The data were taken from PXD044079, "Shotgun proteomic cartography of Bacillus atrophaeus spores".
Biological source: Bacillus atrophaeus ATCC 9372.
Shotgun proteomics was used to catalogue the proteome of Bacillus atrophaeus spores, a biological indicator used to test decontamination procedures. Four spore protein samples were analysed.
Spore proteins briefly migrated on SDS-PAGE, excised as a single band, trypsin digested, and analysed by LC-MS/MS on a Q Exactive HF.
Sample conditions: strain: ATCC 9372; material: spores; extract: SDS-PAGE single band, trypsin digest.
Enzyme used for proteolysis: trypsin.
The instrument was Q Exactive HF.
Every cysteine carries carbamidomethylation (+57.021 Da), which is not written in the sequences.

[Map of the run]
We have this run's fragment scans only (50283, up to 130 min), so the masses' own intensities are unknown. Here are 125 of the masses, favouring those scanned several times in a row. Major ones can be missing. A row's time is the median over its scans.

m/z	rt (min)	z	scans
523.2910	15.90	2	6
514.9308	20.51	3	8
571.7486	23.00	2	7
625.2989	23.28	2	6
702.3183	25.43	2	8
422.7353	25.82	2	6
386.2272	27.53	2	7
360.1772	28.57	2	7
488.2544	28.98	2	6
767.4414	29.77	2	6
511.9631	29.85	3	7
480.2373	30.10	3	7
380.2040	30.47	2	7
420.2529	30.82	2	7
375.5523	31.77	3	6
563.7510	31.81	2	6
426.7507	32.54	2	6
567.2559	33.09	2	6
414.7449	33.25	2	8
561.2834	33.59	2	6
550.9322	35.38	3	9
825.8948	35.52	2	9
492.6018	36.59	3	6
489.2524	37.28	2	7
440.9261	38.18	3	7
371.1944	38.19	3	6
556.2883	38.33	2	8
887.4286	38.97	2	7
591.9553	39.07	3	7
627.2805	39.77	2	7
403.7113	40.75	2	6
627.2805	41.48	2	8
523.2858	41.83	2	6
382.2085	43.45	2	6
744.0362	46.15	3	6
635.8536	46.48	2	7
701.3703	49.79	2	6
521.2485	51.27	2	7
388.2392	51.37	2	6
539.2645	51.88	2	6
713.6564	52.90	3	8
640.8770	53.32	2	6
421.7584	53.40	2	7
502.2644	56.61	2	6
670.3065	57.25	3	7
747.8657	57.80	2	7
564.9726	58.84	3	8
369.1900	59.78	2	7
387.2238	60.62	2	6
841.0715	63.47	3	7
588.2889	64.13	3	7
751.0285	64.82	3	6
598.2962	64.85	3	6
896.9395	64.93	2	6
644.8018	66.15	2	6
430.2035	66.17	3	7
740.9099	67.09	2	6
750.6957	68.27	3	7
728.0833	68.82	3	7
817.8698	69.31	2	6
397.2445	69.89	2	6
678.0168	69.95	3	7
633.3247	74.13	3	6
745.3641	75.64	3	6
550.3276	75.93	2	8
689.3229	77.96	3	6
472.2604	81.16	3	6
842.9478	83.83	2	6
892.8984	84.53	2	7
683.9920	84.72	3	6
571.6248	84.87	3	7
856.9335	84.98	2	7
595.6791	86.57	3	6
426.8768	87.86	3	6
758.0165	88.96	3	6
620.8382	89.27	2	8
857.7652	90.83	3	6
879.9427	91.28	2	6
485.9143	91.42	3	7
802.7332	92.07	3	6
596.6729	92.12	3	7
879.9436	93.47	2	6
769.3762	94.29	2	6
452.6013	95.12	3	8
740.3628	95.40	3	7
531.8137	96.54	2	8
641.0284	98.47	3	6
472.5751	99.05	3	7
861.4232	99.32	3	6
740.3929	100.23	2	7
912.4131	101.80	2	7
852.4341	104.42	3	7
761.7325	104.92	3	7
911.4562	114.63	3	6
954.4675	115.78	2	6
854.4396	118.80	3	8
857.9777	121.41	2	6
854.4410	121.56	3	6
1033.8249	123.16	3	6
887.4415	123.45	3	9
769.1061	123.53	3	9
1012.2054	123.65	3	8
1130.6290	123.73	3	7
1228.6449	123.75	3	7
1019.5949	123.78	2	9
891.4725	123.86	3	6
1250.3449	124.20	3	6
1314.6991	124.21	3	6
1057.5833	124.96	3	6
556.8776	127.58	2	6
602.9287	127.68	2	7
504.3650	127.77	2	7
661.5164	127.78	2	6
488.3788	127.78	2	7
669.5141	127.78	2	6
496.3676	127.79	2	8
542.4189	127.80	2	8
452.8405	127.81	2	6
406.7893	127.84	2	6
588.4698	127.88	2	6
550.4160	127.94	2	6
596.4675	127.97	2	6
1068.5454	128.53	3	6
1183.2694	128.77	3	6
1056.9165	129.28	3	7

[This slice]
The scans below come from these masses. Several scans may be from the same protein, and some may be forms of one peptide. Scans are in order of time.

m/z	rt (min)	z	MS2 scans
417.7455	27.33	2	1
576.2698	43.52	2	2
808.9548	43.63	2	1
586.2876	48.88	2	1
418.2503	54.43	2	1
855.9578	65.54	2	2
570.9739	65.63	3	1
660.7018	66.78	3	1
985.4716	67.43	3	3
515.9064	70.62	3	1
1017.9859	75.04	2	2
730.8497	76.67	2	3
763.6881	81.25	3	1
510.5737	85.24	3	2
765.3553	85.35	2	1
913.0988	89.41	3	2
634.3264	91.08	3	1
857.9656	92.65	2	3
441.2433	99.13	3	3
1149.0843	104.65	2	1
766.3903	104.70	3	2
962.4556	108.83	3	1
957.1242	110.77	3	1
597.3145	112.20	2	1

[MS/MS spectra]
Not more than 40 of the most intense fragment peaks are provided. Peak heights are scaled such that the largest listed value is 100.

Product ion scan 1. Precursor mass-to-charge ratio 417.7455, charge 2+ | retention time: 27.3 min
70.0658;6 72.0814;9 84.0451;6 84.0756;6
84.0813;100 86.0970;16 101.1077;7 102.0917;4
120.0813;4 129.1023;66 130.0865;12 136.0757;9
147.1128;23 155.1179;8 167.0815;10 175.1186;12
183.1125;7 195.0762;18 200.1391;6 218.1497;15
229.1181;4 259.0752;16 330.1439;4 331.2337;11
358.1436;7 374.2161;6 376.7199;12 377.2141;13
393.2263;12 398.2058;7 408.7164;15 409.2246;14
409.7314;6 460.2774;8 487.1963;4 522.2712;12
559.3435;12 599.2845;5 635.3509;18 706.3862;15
Peptide: KAIEFAR (99%)
Peak annotations: 84.0813 imm(K-NH3), 635.3509 y5, 86.0970 imm(L/I), 706.3862 y6, 175.1186 y1, 522.2712 y4, 393.2263 y3, 183.1125 b2-NH3, 101.1077 a1, 84.0451 imm(E-H2O), 200.1391 b2, 120.0813 imm(F)

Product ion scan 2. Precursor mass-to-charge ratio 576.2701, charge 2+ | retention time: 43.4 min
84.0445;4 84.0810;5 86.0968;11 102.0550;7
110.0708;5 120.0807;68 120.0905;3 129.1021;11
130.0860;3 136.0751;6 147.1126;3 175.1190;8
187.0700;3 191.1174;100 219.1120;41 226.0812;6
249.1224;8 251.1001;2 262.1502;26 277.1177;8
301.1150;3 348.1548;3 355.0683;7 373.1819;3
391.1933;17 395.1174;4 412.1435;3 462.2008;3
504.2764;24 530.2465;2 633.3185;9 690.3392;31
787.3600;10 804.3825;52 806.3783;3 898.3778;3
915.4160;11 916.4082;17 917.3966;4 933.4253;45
Peptide: AFENGEIESR (99%)
Peak annotations: 191.1174 a2, 120.0807 imm(F), 804.3825 y7, 933.4253 y8, 219.1120 b2, 690.3392 y6, 262.1502 y2, 504.2764 y4, 391.1933 y3, 86.0968 imm(L/I), 915.4160 y8-H2O, 787.3600 y7-NH3, 633.3185 y5, 249.1224 int. FE-CO, 175.1190 y1, 277.1177 int. FE, 102.0550 imm(E), 84.0445 imm(E-H2O), 373.1819 y3-H2O, 187.0700 int. GE, 348.1548 b3, 301.1150 int. ENG, 462.2008 b4

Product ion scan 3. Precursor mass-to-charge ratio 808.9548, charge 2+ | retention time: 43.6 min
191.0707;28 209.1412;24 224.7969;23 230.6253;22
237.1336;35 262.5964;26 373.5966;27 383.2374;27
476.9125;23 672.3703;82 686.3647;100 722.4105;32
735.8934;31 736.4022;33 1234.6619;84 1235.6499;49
Peptide: LFNGPIRGEHLHVK (60%)
Peak annotations: 686.3647 b12++, 1234.6619 b11, 735.8934 b13++, 383.2374 y3

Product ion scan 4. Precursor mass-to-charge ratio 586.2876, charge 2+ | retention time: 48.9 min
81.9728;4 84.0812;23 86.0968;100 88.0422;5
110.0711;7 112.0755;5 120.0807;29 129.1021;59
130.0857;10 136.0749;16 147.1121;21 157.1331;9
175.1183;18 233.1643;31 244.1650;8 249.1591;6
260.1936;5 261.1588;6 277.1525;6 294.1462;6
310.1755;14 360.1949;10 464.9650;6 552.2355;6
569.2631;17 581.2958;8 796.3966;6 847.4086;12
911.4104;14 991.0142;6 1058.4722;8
Peptide: IFDSQSVTM[Oxidation]K (99%)
Peak annotations: 86.0968 imm(L/I), 129.1021 y1-H2O, 233.1643 a2, 120.0807 imm(F), 84.0812 imm(K-NH3), 147.1121 y1, 911.4104 y8, 847.4086 y8-CH4SO, 130.0857 y1-NH3, 1058.4722 y9, 581.2958 y5, 796.3966 y7, 294.1462 y2, 261.1588 b2

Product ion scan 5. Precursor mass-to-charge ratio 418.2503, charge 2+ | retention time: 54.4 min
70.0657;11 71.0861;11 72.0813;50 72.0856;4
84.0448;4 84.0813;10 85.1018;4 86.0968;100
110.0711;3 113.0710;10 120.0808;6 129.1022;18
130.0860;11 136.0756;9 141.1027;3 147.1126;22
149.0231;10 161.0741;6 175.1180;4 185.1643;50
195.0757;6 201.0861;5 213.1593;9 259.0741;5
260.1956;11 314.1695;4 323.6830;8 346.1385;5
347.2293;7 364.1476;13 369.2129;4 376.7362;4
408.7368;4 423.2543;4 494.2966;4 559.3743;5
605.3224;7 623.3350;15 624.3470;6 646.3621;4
Peptide: VIEAYIK (99%)
Peak annotations: 86.0968 imm(L/I), 185.1643 a2, 72.0813 imm(V), 147.1126 y1, 129.1022 y1-H2O, 623.3350 y5, 364.1476 int. EAY, 260.1956 y2, 130.0860 y1-NH3, 84.0813 imm(K-NH3), 213.1593 b2, 136.0756 imm(Y), 605.3224 y5-H2O, 201.0861 int. EA, 346.1385 int. EAY-H2O, 423.2543 y3, 494.2966 y4, 314.1695 int. IEA, 84.0448 imm(E-H2O)

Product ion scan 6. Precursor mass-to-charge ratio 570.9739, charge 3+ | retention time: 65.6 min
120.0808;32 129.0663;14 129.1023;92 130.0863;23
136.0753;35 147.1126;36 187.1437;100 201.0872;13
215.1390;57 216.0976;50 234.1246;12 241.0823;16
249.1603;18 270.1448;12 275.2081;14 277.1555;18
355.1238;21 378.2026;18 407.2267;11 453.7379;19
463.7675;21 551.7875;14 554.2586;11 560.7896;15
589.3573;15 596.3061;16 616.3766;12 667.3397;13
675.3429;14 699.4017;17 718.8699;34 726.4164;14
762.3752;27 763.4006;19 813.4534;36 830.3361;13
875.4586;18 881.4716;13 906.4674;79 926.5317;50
Peptide: TNVTLYIPQKQYDK (60%)
Peak annotations: 129.1023 y1-H2O, 906.4674 y7, 216.0976 b2, 147.1126 y1, 136.0753 imm(Y), 130.0863 y1-NH3, 453.7379 y7++, 378.2026 int. TLY, 675.3429 b6-NH3

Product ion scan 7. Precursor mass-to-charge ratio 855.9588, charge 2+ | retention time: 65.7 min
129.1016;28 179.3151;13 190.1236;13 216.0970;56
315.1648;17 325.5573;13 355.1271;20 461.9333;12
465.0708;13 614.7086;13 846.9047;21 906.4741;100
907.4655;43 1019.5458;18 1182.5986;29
Peptide: TNVTLYIPQKQYDK (90%)
Peak annotations: 216.0970 b2, 129.1016 y1-H2O, 1019.5458 y8, 315.1648 b3

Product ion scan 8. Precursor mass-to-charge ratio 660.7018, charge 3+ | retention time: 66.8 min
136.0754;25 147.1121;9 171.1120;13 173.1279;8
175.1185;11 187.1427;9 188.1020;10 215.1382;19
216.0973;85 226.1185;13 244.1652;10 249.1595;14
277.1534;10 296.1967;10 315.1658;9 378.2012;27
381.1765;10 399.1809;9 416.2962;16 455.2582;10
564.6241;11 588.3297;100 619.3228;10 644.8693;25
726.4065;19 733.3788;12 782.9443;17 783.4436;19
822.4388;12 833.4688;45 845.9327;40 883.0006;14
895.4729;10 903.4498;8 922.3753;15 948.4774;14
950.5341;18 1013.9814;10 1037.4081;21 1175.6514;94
Peptide: TNVTLYIPQKQYDKIR (99%)
Peak annotations: 588.3297 y9++, 1175.6514 y9, 216.0973 b2, 833.4688 y13++, 378.2012 int. TLY, 644.8693 y10++, 136.0754 imm(Y), 215.1382 int. TL, 783.4436 y12++ isotope, 726.4065 y11++, 950.5341 y7, 782.9443 y12++, 416.2962 y3, 883.0006 y14++, 249.1595 int. LY-CO, 226.1185 int. PQ, 822.4388 y6, 175.1185 y1, 188.1020 a2, 277.1534 int. LY, 315.1658 b3, 187.1427 int. TL-CO

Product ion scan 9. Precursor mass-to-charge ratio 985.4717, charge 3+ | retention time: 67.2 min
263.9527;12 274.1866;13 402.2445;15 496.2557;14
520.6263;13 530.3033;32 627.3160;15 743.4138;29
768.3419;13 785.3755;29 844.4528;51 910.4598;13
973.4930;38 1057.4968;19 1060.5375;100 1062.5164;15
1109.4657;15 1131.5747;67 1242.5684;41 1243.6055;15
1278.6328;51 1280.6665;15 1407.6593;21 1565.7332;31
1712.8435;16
Peptide: KQNQQSASGQGQFGTEFASETNVQQVR (99%)
Peak annotations: 1060.5375 y9, 1131.5747 y10, 1278.6328 y11, 844.4528 y7, 1242.5684 b12, 973.4930 y8, 530.3033 y4, 1565.7332 y14, 743.4138 y6, 785.3755 b7, 1407.6593 y12, 1057.4968 b10, 1712.8435 y15, 402.2445 y3, 627.3160 b5, 274.1866 y2

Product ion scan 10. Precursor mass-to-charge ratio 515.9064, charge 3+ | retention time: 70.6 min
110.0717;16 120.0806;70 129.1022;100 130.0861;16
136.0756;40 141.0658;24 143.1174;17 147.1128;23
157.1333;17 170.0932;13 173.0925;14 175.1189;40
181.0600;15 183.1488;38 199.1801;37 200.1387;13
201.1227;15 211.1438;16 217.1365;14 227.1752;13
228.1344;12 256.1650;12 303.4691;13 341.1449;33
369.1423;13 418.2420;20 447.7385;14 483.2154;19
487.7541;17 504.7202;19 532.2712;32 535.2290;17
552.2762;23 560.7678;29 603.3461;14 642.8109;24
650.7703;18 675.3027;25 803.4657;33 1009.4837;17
Peptide: NM[Oxidation]FQDSFKDIER (90%)
Peak annotations: 120.0806 imm(F), 175.1189 y1, 532.2712 y4, 560.7678 y9-NH3++, 642.8109 y10++, 1009.4837 y8, 447.7385 y7++

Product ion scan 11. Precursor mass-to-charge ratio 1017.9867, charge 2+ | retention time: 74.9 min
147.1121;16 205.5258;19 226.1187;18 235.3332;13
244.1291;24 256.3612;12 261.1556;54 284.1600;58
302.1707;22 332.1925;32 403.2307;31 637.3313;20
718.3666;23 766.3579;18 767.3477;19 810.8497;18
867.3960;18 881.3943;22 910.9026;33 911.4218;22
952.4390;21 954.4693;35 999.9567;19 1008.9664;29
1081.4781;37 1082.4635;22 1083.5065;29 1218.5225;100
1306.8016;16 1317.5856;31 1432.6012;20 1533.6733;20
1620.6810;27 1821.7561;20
Peptide: ITSLSTDVHEADESFAANK (99%)
Peak annotations: 1218.5225 y11, 284.1600 b3-H2O, 261.1556 y2, 1081.4781 y10, 910.9026 y17++, 332.1925 y3, 403.2307 y4, 1317.5856 y12, 1008.9664 parent-H2O++, 244.1291 y2-NH3, 718.3666 b7, 302.1707 b3, 881.3943 y8, 952.4390 y9, 1533.6733 y14, 637.3313 y6, 767.3477 y14++, 810.8497 y15++, 867.3960 y16++, 766.3579 y7, 147.1121 y1

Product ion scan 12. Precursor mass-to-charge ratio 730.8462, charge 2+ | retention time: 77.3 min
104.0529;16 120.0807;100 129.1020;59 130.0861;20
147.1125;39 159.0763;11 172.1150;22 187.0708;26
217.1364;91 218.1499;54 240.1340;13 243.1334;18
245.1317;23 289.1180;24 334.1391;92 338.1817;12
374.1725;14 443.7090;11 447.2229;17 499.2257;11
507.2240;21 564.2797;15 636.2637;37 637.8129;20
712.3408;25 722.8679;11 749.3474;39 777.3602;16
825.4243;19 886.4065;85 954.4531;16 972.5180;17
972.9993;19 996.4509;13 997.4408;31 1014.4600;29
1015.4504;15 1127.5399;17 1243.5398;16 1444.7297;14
Peptide: DAFLQHIECEAK (99%)
Peak annotations: 120.0807 imm(F), 334.1391 b3, 886.4065 y7, 129.1020 y1-H2O, 218.1499 y2, 147.1125 y1, 749.3474 y6, 636.2637 y5, 997.4408 y8-NH3, 1014.4600 y8, 187.0708 b2, 712.3408 b6, 507.2240 y4, 637.8129 y10++, 130.0861 y1-NH3, 825.4243 b7, 243.1334 int. IE, 1127.5399 y9, 447.2229 b4, 1243.5398 b10, 564.2797 y9++, 996.4509 y8-H2O, 159.0763 a2, 443.7090 y7++, 499.2257 y8-NH3++

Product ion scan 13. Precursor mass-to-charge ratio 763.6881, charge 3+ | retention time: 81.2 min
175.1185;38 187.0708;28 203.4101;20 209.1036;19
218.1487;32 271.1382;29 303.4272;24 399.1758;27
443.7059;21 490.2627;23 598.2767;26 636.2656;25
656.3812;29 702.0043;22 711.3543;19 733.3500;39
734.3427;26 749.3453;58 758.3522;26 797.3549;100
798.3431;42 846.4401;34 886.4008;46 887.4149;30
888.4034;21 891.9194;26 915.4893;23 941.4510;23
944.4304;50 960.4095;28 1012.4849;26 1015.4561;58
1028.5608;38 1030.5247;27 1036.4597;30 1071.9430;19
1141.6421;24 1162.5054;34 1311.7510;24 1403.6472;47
Against scan 12, this peptide measures about 828.36 Da heavier. Shared peaks include that scan's y2, y5, y6, y7 and y7++. Moved by the same mass: scan 12's b3 to 1162.5054 (b11 here).
Peptide: ADSQEAARDAFLQHIECEAK (90%)
Peak annotations: 749.3453 y6, 1403.6472 b13, 886.4008 y7, 1162.5054 b11, 218.1487 y2, 1036.4597 b18++, 187.0708 b2, 891.9194 b16++, 636.2656 y5, 443.7059 y7++

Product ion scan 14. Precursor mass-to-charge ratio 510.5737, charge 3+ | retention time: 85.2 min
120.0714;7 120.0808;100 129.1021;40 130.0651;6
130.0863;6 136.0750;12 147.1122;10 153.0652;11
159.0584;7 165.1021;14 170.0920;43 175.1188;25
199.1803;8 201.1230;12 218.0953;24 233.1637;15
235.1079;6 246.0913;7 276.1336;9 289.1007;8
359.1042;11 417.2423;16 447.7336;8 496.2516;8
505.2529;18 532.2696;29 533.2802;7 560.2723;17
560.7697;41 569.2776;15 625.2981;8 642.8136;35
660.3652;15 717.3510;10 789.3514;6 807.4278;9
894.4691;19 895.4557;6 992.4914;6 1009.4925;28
Compared with scan 10, the neutral mass is about 16.00 Da lighter. Shared peaks include that scan's y1, y4, y7++, y8 and y10++.
Peptide: NMFQDSFKDIER (99%)
Peak annotations: 120.0808 imm(F), 560.7697 y9-NH3++, 642.8136 y10++, 532.2696 y4, 1009.4925 y8, 175.1188 y1, 218.0953 a2, 894.4691 y7, 505.2529 y8++, 560.2723 y9-H2O++, 417.2423 y3, 660.3652 y5, 569.2776 y9++, 276.1336 int. FQ, 807.4278 y6, 447.7336 y7++, 496.2516 y8-H2O++, 246.0913 b2, 235.1079 int. SF

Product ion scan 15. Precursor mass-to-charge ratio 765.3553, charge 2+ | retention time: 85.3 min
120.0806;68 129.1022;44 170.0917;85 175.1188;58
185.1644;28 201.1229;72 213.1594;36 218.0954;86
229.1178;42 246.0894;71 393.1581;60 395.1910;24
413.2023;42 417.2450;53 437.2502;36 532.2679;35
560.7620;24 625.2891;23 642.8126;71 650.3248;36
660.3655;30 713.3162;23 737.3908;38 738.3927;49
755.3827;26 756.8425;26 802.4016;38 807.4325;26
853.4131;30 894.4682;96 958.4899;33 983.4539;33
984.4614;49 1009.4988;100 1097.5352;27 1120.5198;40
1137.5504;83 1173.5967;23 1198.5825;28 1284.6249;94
Same neutral mass as scan 14, in a different charge state and at about the same time. The peaks in common include scan 14's y1, y3, y4, y5, y6, y7, y8 and y10++.
Peptide: NMFQDSFKDIER (99%)
Peak annotations: 1009.4988 y8, 894.4682 y7, 1284.6249 y10, 218.0954 a2, 1137.5504 y9, 201.1229 int. DI-CO, 642.8126 y10++, 246.0894 b2, 120.0806 imm(F), 393.1581 b3, 175.1188 y1, 417.2450 y3, 229.1178 int. DI, 1120.5198 y9-NH3, 532.2679 y4, 660.3655 y5, 756.8425 parent-NH3++, 807.4325 y6, 560.7620 y9-NH3++

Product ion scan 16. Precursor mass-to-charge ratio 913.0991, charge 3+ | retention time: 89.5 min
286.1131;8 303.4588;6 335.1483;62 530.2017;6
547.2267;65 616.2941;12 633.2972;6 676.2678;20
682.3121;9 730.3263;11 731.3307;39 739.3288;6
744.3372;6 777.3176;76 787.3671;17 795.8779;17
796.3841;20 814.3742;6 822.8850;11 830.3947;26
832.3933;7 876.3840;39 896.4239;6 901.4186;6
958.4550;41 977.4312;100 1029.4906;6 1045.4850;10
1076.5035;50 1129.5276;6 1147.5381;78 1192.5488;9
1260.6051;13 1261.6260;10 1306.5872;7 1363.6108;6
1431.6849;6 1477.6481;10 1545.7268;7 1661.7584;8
Peptide: GRSESVDVQSFNGNIAVTVTEPDCR (99%)
Peak annotations: 977.4312 y8, 1147.5381 y10, 777.3176 y6, 547.2267 y4, 335.1483 y2, 1076.5035 y9, 958.4550 b9, 731.3307 b7, 876.3840 y7, 830.3947 b8, 676.2678 y5, 796.3841 b15++ isotope, 795.8779 b15++, 787.3671 b15-NH3++, 1260.6051 y11, 616.2941 b6, 822.8850 b16-NH3++, 730.3263 b14-H2O++, 1045.4850 b10, 1477.6481 b14, 682.3121 b13++, 1192.5488 b11, 286.1131 int. NGN, 1661.7584 b16, 1545.7268 y14, 1306.5872 b12, 1431.6849 y13, 1129.5276 y10-H2O, 1363.6108 b13, 739.3288 b14++, 530.2017 y4-NH3

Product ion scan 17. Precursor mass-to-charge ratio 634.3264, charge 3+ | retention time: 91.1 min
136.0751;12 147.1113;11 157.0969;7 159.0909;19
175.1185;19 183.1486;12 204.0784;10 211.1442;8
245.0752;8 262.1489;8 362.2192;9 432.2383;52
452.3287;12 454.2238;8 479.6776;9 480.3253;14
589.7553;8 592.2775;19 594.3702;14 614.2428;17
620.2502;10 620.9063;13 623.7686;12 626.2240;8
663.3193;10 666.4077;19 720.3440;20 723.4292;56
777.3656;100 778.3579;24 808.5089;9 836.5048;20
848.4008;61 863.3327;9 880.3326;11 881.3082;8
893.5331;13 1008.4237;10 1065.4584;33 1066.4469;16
Peptide: RIPIWGLGCAGGACGLSR (99%)
Peak annotations: 777.3656 y8, 848.4008 y9, 723.4292 b6, 1065.4584 y11, 720.3440 y7, 836.5048 b7, 592.2775 y5, 159.0909 imm(W), 666.4077 b5, 175.1185 y1, 480.3253 b4, 893.5331 b8, 183.1486 int. IP-CO, 663.3193 y6, 1008.4237 y10, 362.2192 b6++, 262.1489 y2, 211.1442 int. IP

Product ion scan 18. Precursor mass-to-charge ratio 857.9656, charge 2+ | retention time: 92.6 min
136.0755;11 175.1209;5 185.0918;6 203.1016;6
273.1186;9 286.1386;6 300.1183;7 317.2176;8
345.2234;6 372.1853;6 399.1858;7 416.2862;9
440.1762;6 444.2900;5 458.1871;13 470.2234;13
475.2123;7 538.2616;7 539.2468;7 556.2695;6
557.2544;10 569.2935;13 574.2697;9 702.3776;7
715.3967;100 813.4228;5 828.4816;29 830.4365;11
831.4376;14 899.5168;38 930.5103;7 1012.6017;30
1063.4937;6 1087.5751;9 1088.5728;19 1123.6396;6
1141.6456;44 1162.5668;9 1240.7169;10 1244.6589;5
Peptide: TTTGNVELAIPSDVAVK (99%)
Peak annotations: 715.3967 y7, 1141.6456 y11, 899.5168 y9, 1012.6017 y10, 828.4816 y8, 470.2234 int. PSDVA, 569.2935 int. PSDVAV, 458.1871 b5-NH3, 557.2544 b6-NH3, 1240.7169 y12, 416.2862 y4, 273.1186 int. TGN, 317.2176 y3, 300.1183 int. PSD, 399.1858 int. PSDV, 475.2123 b5, 185.0918 b2-H2O, 1123.6396 y11-H2O, 203.1016 b2, 286.1386 b3-H2O, 556.2695 b6-H2O, 372.1853 int. TGNV
Further peaks fit a co-eluting peptide: GLQNSDHPNVVYGVGTVQEEVGLR/3 at m/z 856.43, with 345.2234 y3, 444.2900 y4, 702.3776 y6, 830.4365 y7, 1087.5751 y10

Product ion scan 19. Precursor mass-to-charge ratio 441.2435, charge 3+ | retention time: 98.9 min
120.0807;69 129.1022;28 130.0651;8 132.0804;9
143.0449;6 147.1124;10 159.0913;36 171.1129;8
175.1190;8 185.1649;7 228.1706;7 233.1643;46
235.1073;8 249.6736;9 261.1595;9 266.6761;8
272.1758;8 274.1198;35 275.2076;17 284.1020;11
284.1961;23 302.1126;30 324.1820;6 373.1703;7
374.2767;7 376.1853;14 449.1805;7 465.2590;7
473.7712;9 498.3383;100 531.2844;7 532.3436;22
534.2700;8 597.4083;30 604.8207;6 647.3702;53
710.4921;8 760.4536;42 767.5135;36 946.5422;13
Peptide: LFDWIDSAVKK (99%)
Peak annotations: 120.0807 imm(F), 647.3702 y6, 233.1643 a2, 760.4536 y7, 159.0913 imm(W), 274.1198 int. DW-CO, 302.1126 int. DW, 129.1022 y1-H2O, 532.3436 y5, 275.2076 y2, 376.1853 b3, 946.5422 y8, 147.1124 y1, 261.1595 b2, 473.7712 y8++, 266.6761 y5++, 228.1706 int. VK, 374.2767 y3, 449.1805 int. FDW, 373.1703 int. DSAV, 465.2590 y8-NH3++, 531.2844 y9++, 604.8207 y10++
Further peaks fit a co-eluting peptide: LGIVPILR/2 at m/z 440.80, with 171.1129 b2, 175.1190 y1, 284.1961 b3, 498.3383 y4, 597.4083 y5, 710.4921 y6, 767.5135 y7

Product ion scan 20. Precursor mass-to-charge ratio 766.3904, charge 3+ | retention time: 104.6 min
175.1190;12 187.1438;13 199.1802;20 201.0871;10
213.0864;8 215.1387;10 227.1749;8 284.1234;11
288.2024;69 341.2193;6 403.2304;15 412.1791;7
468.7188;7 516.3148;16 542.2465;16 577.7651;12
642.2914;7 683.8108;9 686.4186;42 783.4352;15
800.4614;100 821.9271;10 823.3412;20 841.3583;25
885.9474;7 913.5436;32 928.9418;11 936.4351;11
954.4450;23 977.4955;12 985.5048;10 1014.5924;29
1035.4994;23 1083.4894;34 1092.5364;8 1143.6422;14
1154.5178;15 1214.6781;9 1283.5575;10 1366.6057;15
Peptide: LANHSCGTIEAETINGLIDLR (99%)
Peak annotations: 800.4614 y7, 288.2024 y2, 686.4186 y6, 1083.4894 b10, 913.5436 y8, 1014.5924 y9, 841.3583 b8, 954.4450 b9, 199.1802 int. LI-CO, 823.3412 b8-H2O, 542.2465 b10++, 516.3148 y4, 1154.5178 b11, 1366.6057 b13-H2O, 783.4352 y7-NH3, 403.2304 y3, 1143.6422 y10, 187.1438 int. TI-CO, 175.1190 y1, 577.7651 b11++, 936.4351 b9-H2O, 215.1387 int. TI, 1283.5575 b12, 201.0871 int. EA, 1214.6781 y11, 683.8108 b13-H2O++, 227.1749 int. LI, 1092.5364 y20++, 642.2914 b12++, 468.7188 b9-H2O++, 412.1791 b8-H2O++

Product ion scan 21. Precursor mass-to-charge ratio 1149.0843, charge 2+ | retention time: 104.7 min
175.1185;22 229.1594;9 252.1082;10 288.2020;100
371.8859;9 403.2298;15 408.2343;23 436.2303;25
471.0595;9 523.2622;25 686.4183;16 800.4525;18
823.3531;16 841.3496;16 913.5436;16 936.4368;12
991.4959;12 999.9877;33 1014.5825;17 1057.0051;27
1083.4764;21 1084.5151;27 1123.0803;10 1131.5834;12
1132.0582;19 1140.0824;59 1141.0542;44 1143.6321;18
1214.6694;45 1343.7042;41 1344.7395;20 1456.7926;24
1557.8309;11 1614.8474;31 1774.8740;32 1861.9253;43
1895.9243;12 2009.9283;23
Same neutral mass as scan 20, at another charge and at about the same time. The peaks in common include scan 20's y2, y3, y6, y7, y8, y9, y10 and y11.
Peptide: LANHSCGTIEAETINGLIDLR (99%)
Peak annotations: 288.2020 y2, 1140.0824 parent-H2O++, 1214.6694 y11, 1861.9253 y17, 1343.7042 y12, 999.9877 y18++, 1774.8740 y16, 1614.8474 y15, 1057.0051 y19++, 523.2622 b5, 436.2303 b4, 1456.7926 y13, 408.2343 a4, 2009.9283 b19, 175.1185 y1, 1083.4764 b10, 800.4525 y7, 1143.6321 y10, 1014.5825 y9, 686.4183 y6, 823.3531 b8-H2O, 913.5436 y8, 841.3496 b8, 403.2298 y3, 936.4368 b9-H2O, 991.4959 y18-NH3++, 1557.8309 y14, 252.1082 int. NH

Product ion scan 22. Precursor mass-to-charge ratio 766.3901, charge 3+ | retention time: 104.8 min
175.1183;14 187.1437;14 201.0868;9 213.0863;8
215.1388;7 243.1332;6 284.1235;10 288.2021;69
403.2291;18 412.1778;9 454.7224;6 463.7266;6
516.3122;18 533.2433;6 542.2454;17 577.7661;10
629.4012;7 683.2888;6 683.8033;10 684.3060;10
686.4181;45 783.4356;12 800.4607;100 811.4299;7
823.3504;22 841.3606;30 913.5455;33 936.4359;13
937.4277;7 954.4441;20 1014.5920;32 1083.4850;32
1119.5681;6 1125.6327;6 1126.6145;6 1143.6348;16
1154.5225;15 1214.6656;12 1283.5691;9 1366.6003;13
The same precursor as scan 20 and at about the same time. Shared peaks include that scan's y3, y4, y6, y7, y8, y9, y10 and y11.
Peptide: LANHSCGTIEAETINGLIDLR (99%)
Peak annotations: 800.4607 y7, 288.2021 y2, 686.4181 y6, 913.5455 y8, 1014.5920 y9, 1083.4850 b10, 841.3606 b8, 823.3504 b8-H2O, 954.4441 b9, 516.3122 y4, 403.2291 y3, 542.2454 b10++, 1143.6348 y10, 1154.5225 b11, 175.1183 y1, 187.1437 int. TI-CO, 936.4359 b9-H2O, 1366.6003 b13-H2O, 783.4356 y7-NH3, 1214.6656 y11, 577.7661 b11++, 684.3060 b13-H2O++ isotope, 683.8033 b13-H2O++, 412.1778 b8-H2O++, 1283.5691 b12, 201.0868 int. EA, 215.1388 int. TI, 629.4012 y5, 1125.6327 y10-H2O, 533.2433 b10-H2O++, 1126.6145 y10-NH3, 683.2888 b6, 243.1332 int. IE

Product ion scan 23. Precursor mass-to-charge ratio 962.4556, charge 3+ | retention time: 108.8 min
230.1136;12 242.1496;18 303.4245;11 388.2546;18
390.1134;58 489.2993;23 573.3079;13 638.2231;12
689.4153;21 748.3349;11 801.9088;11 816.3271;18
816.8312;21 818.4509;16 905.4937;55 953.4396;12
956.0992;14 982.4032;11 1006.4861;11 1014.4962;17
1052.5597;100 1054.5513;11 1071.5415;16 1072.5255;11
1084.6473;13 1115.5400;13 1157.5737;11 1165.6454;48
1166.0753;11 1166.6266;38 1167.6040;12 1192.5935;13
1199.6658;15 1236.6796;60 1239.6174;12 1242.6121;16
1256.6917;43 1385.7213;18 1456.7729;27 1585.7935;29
Peptide: EMM[Oxidation]FTSNQGHDQNIAIFSESLTGAIK (65%); alternatively EM[Oxidation]MFTSNQGHDQNIAIFSESLTGAIK (20%)
The site of the modification is ambiguous.
Peak annotations for the leading candidate: 1052.5597 y10, 1236.6796 y12, 390.1134 b3-H2O, 905.4937 y9, 1165.6454 y11, 489.2993 y5, 689.4153 y7, 816.8312 b14-NH3++, 816.3271 b14-H2O++, 242.1496 int. GAI, 388.2546 y4, 818.4509 y8, 1115.5400 y21++, 230.1136 int. TGA, 1239.6174 y23++, 638.2231 b5-H2O, 982.4032 b17-NH3++, 1166.0753 y22++, 1157.5737 y22-NH3++

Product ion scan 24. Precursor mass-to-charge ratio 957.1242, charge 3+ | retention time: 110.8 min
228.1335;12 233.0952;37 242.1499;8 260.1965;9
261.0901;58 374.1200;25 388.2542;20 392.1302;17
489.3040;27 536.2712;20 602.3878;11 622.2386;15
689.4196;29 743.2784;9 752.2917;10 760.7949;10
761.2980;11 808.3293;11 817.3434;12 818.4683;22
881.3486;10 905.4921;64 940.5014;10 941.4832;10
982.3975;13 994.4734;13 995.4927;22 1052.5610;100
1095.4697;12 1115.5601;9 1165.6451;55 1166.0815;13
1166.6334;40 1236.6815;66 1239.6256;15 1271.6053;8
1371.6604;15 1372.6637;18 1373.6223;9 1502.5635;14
Peptide: EMMFTSNQGHDQNIAIFSESLTGAIK (99%)
Peak annotations: 1052.5610 y10, 1236.6815 y12, 905.4921 y9, 261.0901 b2, 1165.6451 y11, 233.0952 a2, 689.4196 y7, 489.3040 y5, 374.1200 b3-H2O, 818.4683 y8, 388.2542 y4, 392.1302 b3, 1239.6256 y23++, 622.2386 b5-H2O, 1502.5635 b13-H2O, 1166.0815 y22++, 817.3434 b14++, 228.1335 int. NI, 761.2980 b13++ isotope, 808.3293 b14-H2O++, 602.3878 y6, 760.7949 b13++, 752.2917 b13-NH3++, 260.1965 y2, 1115.5601 y21++, 242.1499 int. GAI

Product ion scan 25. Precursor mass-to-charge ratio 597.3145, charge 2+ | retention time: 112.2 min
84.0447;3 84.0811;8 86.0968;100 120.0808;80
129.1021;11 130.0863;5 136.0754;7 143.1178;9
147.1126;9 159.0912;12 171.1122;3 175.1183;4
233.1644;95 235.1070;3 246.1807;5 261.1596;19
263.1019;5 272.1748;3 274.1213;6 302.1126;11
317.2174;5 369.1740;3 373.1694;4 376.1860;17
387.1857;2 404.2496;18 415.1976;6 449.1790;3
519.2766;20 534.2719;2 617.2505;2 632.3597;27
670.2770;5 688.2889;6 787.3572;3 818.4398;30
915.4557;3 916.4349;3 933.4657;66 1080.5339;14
Compared with scan 19, the neutral mass is about 128.09 Da lighter. Recurring here: that scan's b2, b3 and y1. Shifted by that mass: scan 19's y3 to 246.1807 (y2 here), y5 to 404.2496 (y4 here), y6 to 519.2766 (y5 here), y7 to 632.3597 (y6 here), y8 to 818.4398 (y7 here).
Peptide: LFDWIDSAVK (99%)
Peak annotations: 86.0968 imm(L/I), 233.1644 a2, 120.0808 imm(F), 933.4657 y8, 818.4398 y7, 632.3597 y6, 519.2766 y5, 261.1596 b2, 404.2496 y4, 376.1860 b3, 1080.5339 y9, 159.0912 imm(W), 302.1126 int. DW, 129.1021 y1-H2O, 147.1126 y1, 143.1178 int. AV-CO, 84.0811 imm(K-NH3), 415.1976 int. DWI, 130.0863 y1-NH3, 246.1807 y2, 263.1019 int. FD, 317.2174 y3, 373.1694 int. DSAV, 235.1070 int. FD-CO, 915.4557 y8-H2O, 916.4349 y8-NH3, 449.1790 int. FDW, 171.1122 int. AV, 387.1857 int. IDSA

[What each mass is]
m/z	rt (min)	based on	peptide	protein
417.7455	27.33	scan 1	KAIEFAR	Terpene family molecule synthase (A0ABM5LY68)
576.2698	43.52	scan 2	AFENGEIESR	Terpene family molecule synthase (A0ABM5LY68)
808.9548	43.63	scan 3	LFNGPIRGEHLHVK (uncertain)	DUF4097 domain-containing protein (A0ABM5M1I2), if the peptide is right
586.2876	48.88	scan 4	IFDSQSVTM[Oxidation]K	Terpene family molecule synthase (A0ABM5LY68)
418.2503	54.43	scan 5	VIEAYIK	Terpene family molecule synthase (A0ABM5LY68)
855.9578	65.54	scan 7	TNVTLYIPQKQYDK	DUF4097 domain-containing protein (A0ABM5M1I2)
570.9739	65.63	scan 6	TNVTLYIPQKQYDK (uncertain)	DUF4097 domain-containing protein (A0ABM5M1I2), if the peptide is right
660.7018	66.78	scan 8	TNVTLYIPQKQYDKIR	DUF4097 domain-containing protein (A0ABM5M1I2)
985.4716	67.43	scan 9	KQNQQSASGQGQFGTEFASETNVQQVR	Small, acid-soluble spore protein gamma-type (A0ABN3Z8U3)
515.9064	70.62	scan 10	NM[Oxidation]FQDSFKDIER	Terpene family molecule synthase (A0ABM5LY68)
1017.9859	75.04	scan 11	ITSLSTDVHEADESFAANK	DUF4097 domain-containing protein (A0ABM5M1I2)
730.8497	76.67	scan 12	DAFLQHIECEAK	DUF4097 domain-containing protein (A0ABM5M1I2)
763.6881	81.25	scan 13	ADSQEAARDAFLQHIECEAK	DUF4097 domain-containing protein (A0ABM5M1I2)
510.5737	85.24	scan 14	NMFQDSFKDIER	Terpene family molecule synthase (A0ABM5LY68)
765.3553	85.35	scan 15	NMFQDSFKDIER	Terpene family molecule synthase (A0ABM5LY68)
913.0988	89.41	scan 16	GRSESVDVQSFNGNIAVTVTEPDCR	DUF4097 domain-containing protein (A0ABM5M1I2)
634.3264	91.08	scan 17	RIPIWGLGCAGGACGLSR	Terpene family molecule synthase (A0ABM5LY68)
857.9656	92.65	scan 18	TTTGNVELAIPSDVAVK	DUF4097 domain-containing protein (A0ABM5M1I2)
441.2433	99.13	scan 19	LFDWIDSAVKK	DUF4097 domain-containing protein (A0ABM5M1I2)
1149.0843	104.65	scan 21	LANHSCGTIEAETINGLIDLR	DUF4097 domain-containing protein (A0ABM5M1I2)
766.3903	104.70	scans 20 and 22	LANHSCGTIEAETINGLIDLR	DUF4097 domain-containing protein (A0ABM5M1I2)
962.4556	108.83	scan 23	EMM[Oxidation]FTSNQGHDQNIAIFSESLTGAIK (site uncertain)	DUF4097 domain-containing protein (A0ABM5M1I2)
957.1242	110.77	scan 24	EMMFTSNQGHDQNIAIFSESLTGAIK	DUF4097 domain-containing protein (A0ABM5M1I2)
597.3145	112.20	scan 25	LFDWIDSAVK	DUF4097 domain-containing protein (A0ABM5M1I2)

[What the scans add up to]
- Scans 1, 2, 4, 5, 10, 14, 15 and 17: 6 peptides of Terpene family molecule synthase (BATR1942_08880, A0ABM5LY68). These scans cover residues 20-38, 42-51, 136-153, 221-230 and 291-297 of its 365 residues.
- Scans 7, 8, 11, 12, 13, 16, 18, 19, 20, 21, 22, 23, 24 and 25: 11 peptides of DUF4097 domain-containing protein (BATR1942_15440, A0ABM5M1I2). These scans cover residues 40-58, 69-79, 139-158, 173-188, 236-281, 287-303 and 333-358 of its 364 residues. Scans 3 and 6 may belong here too.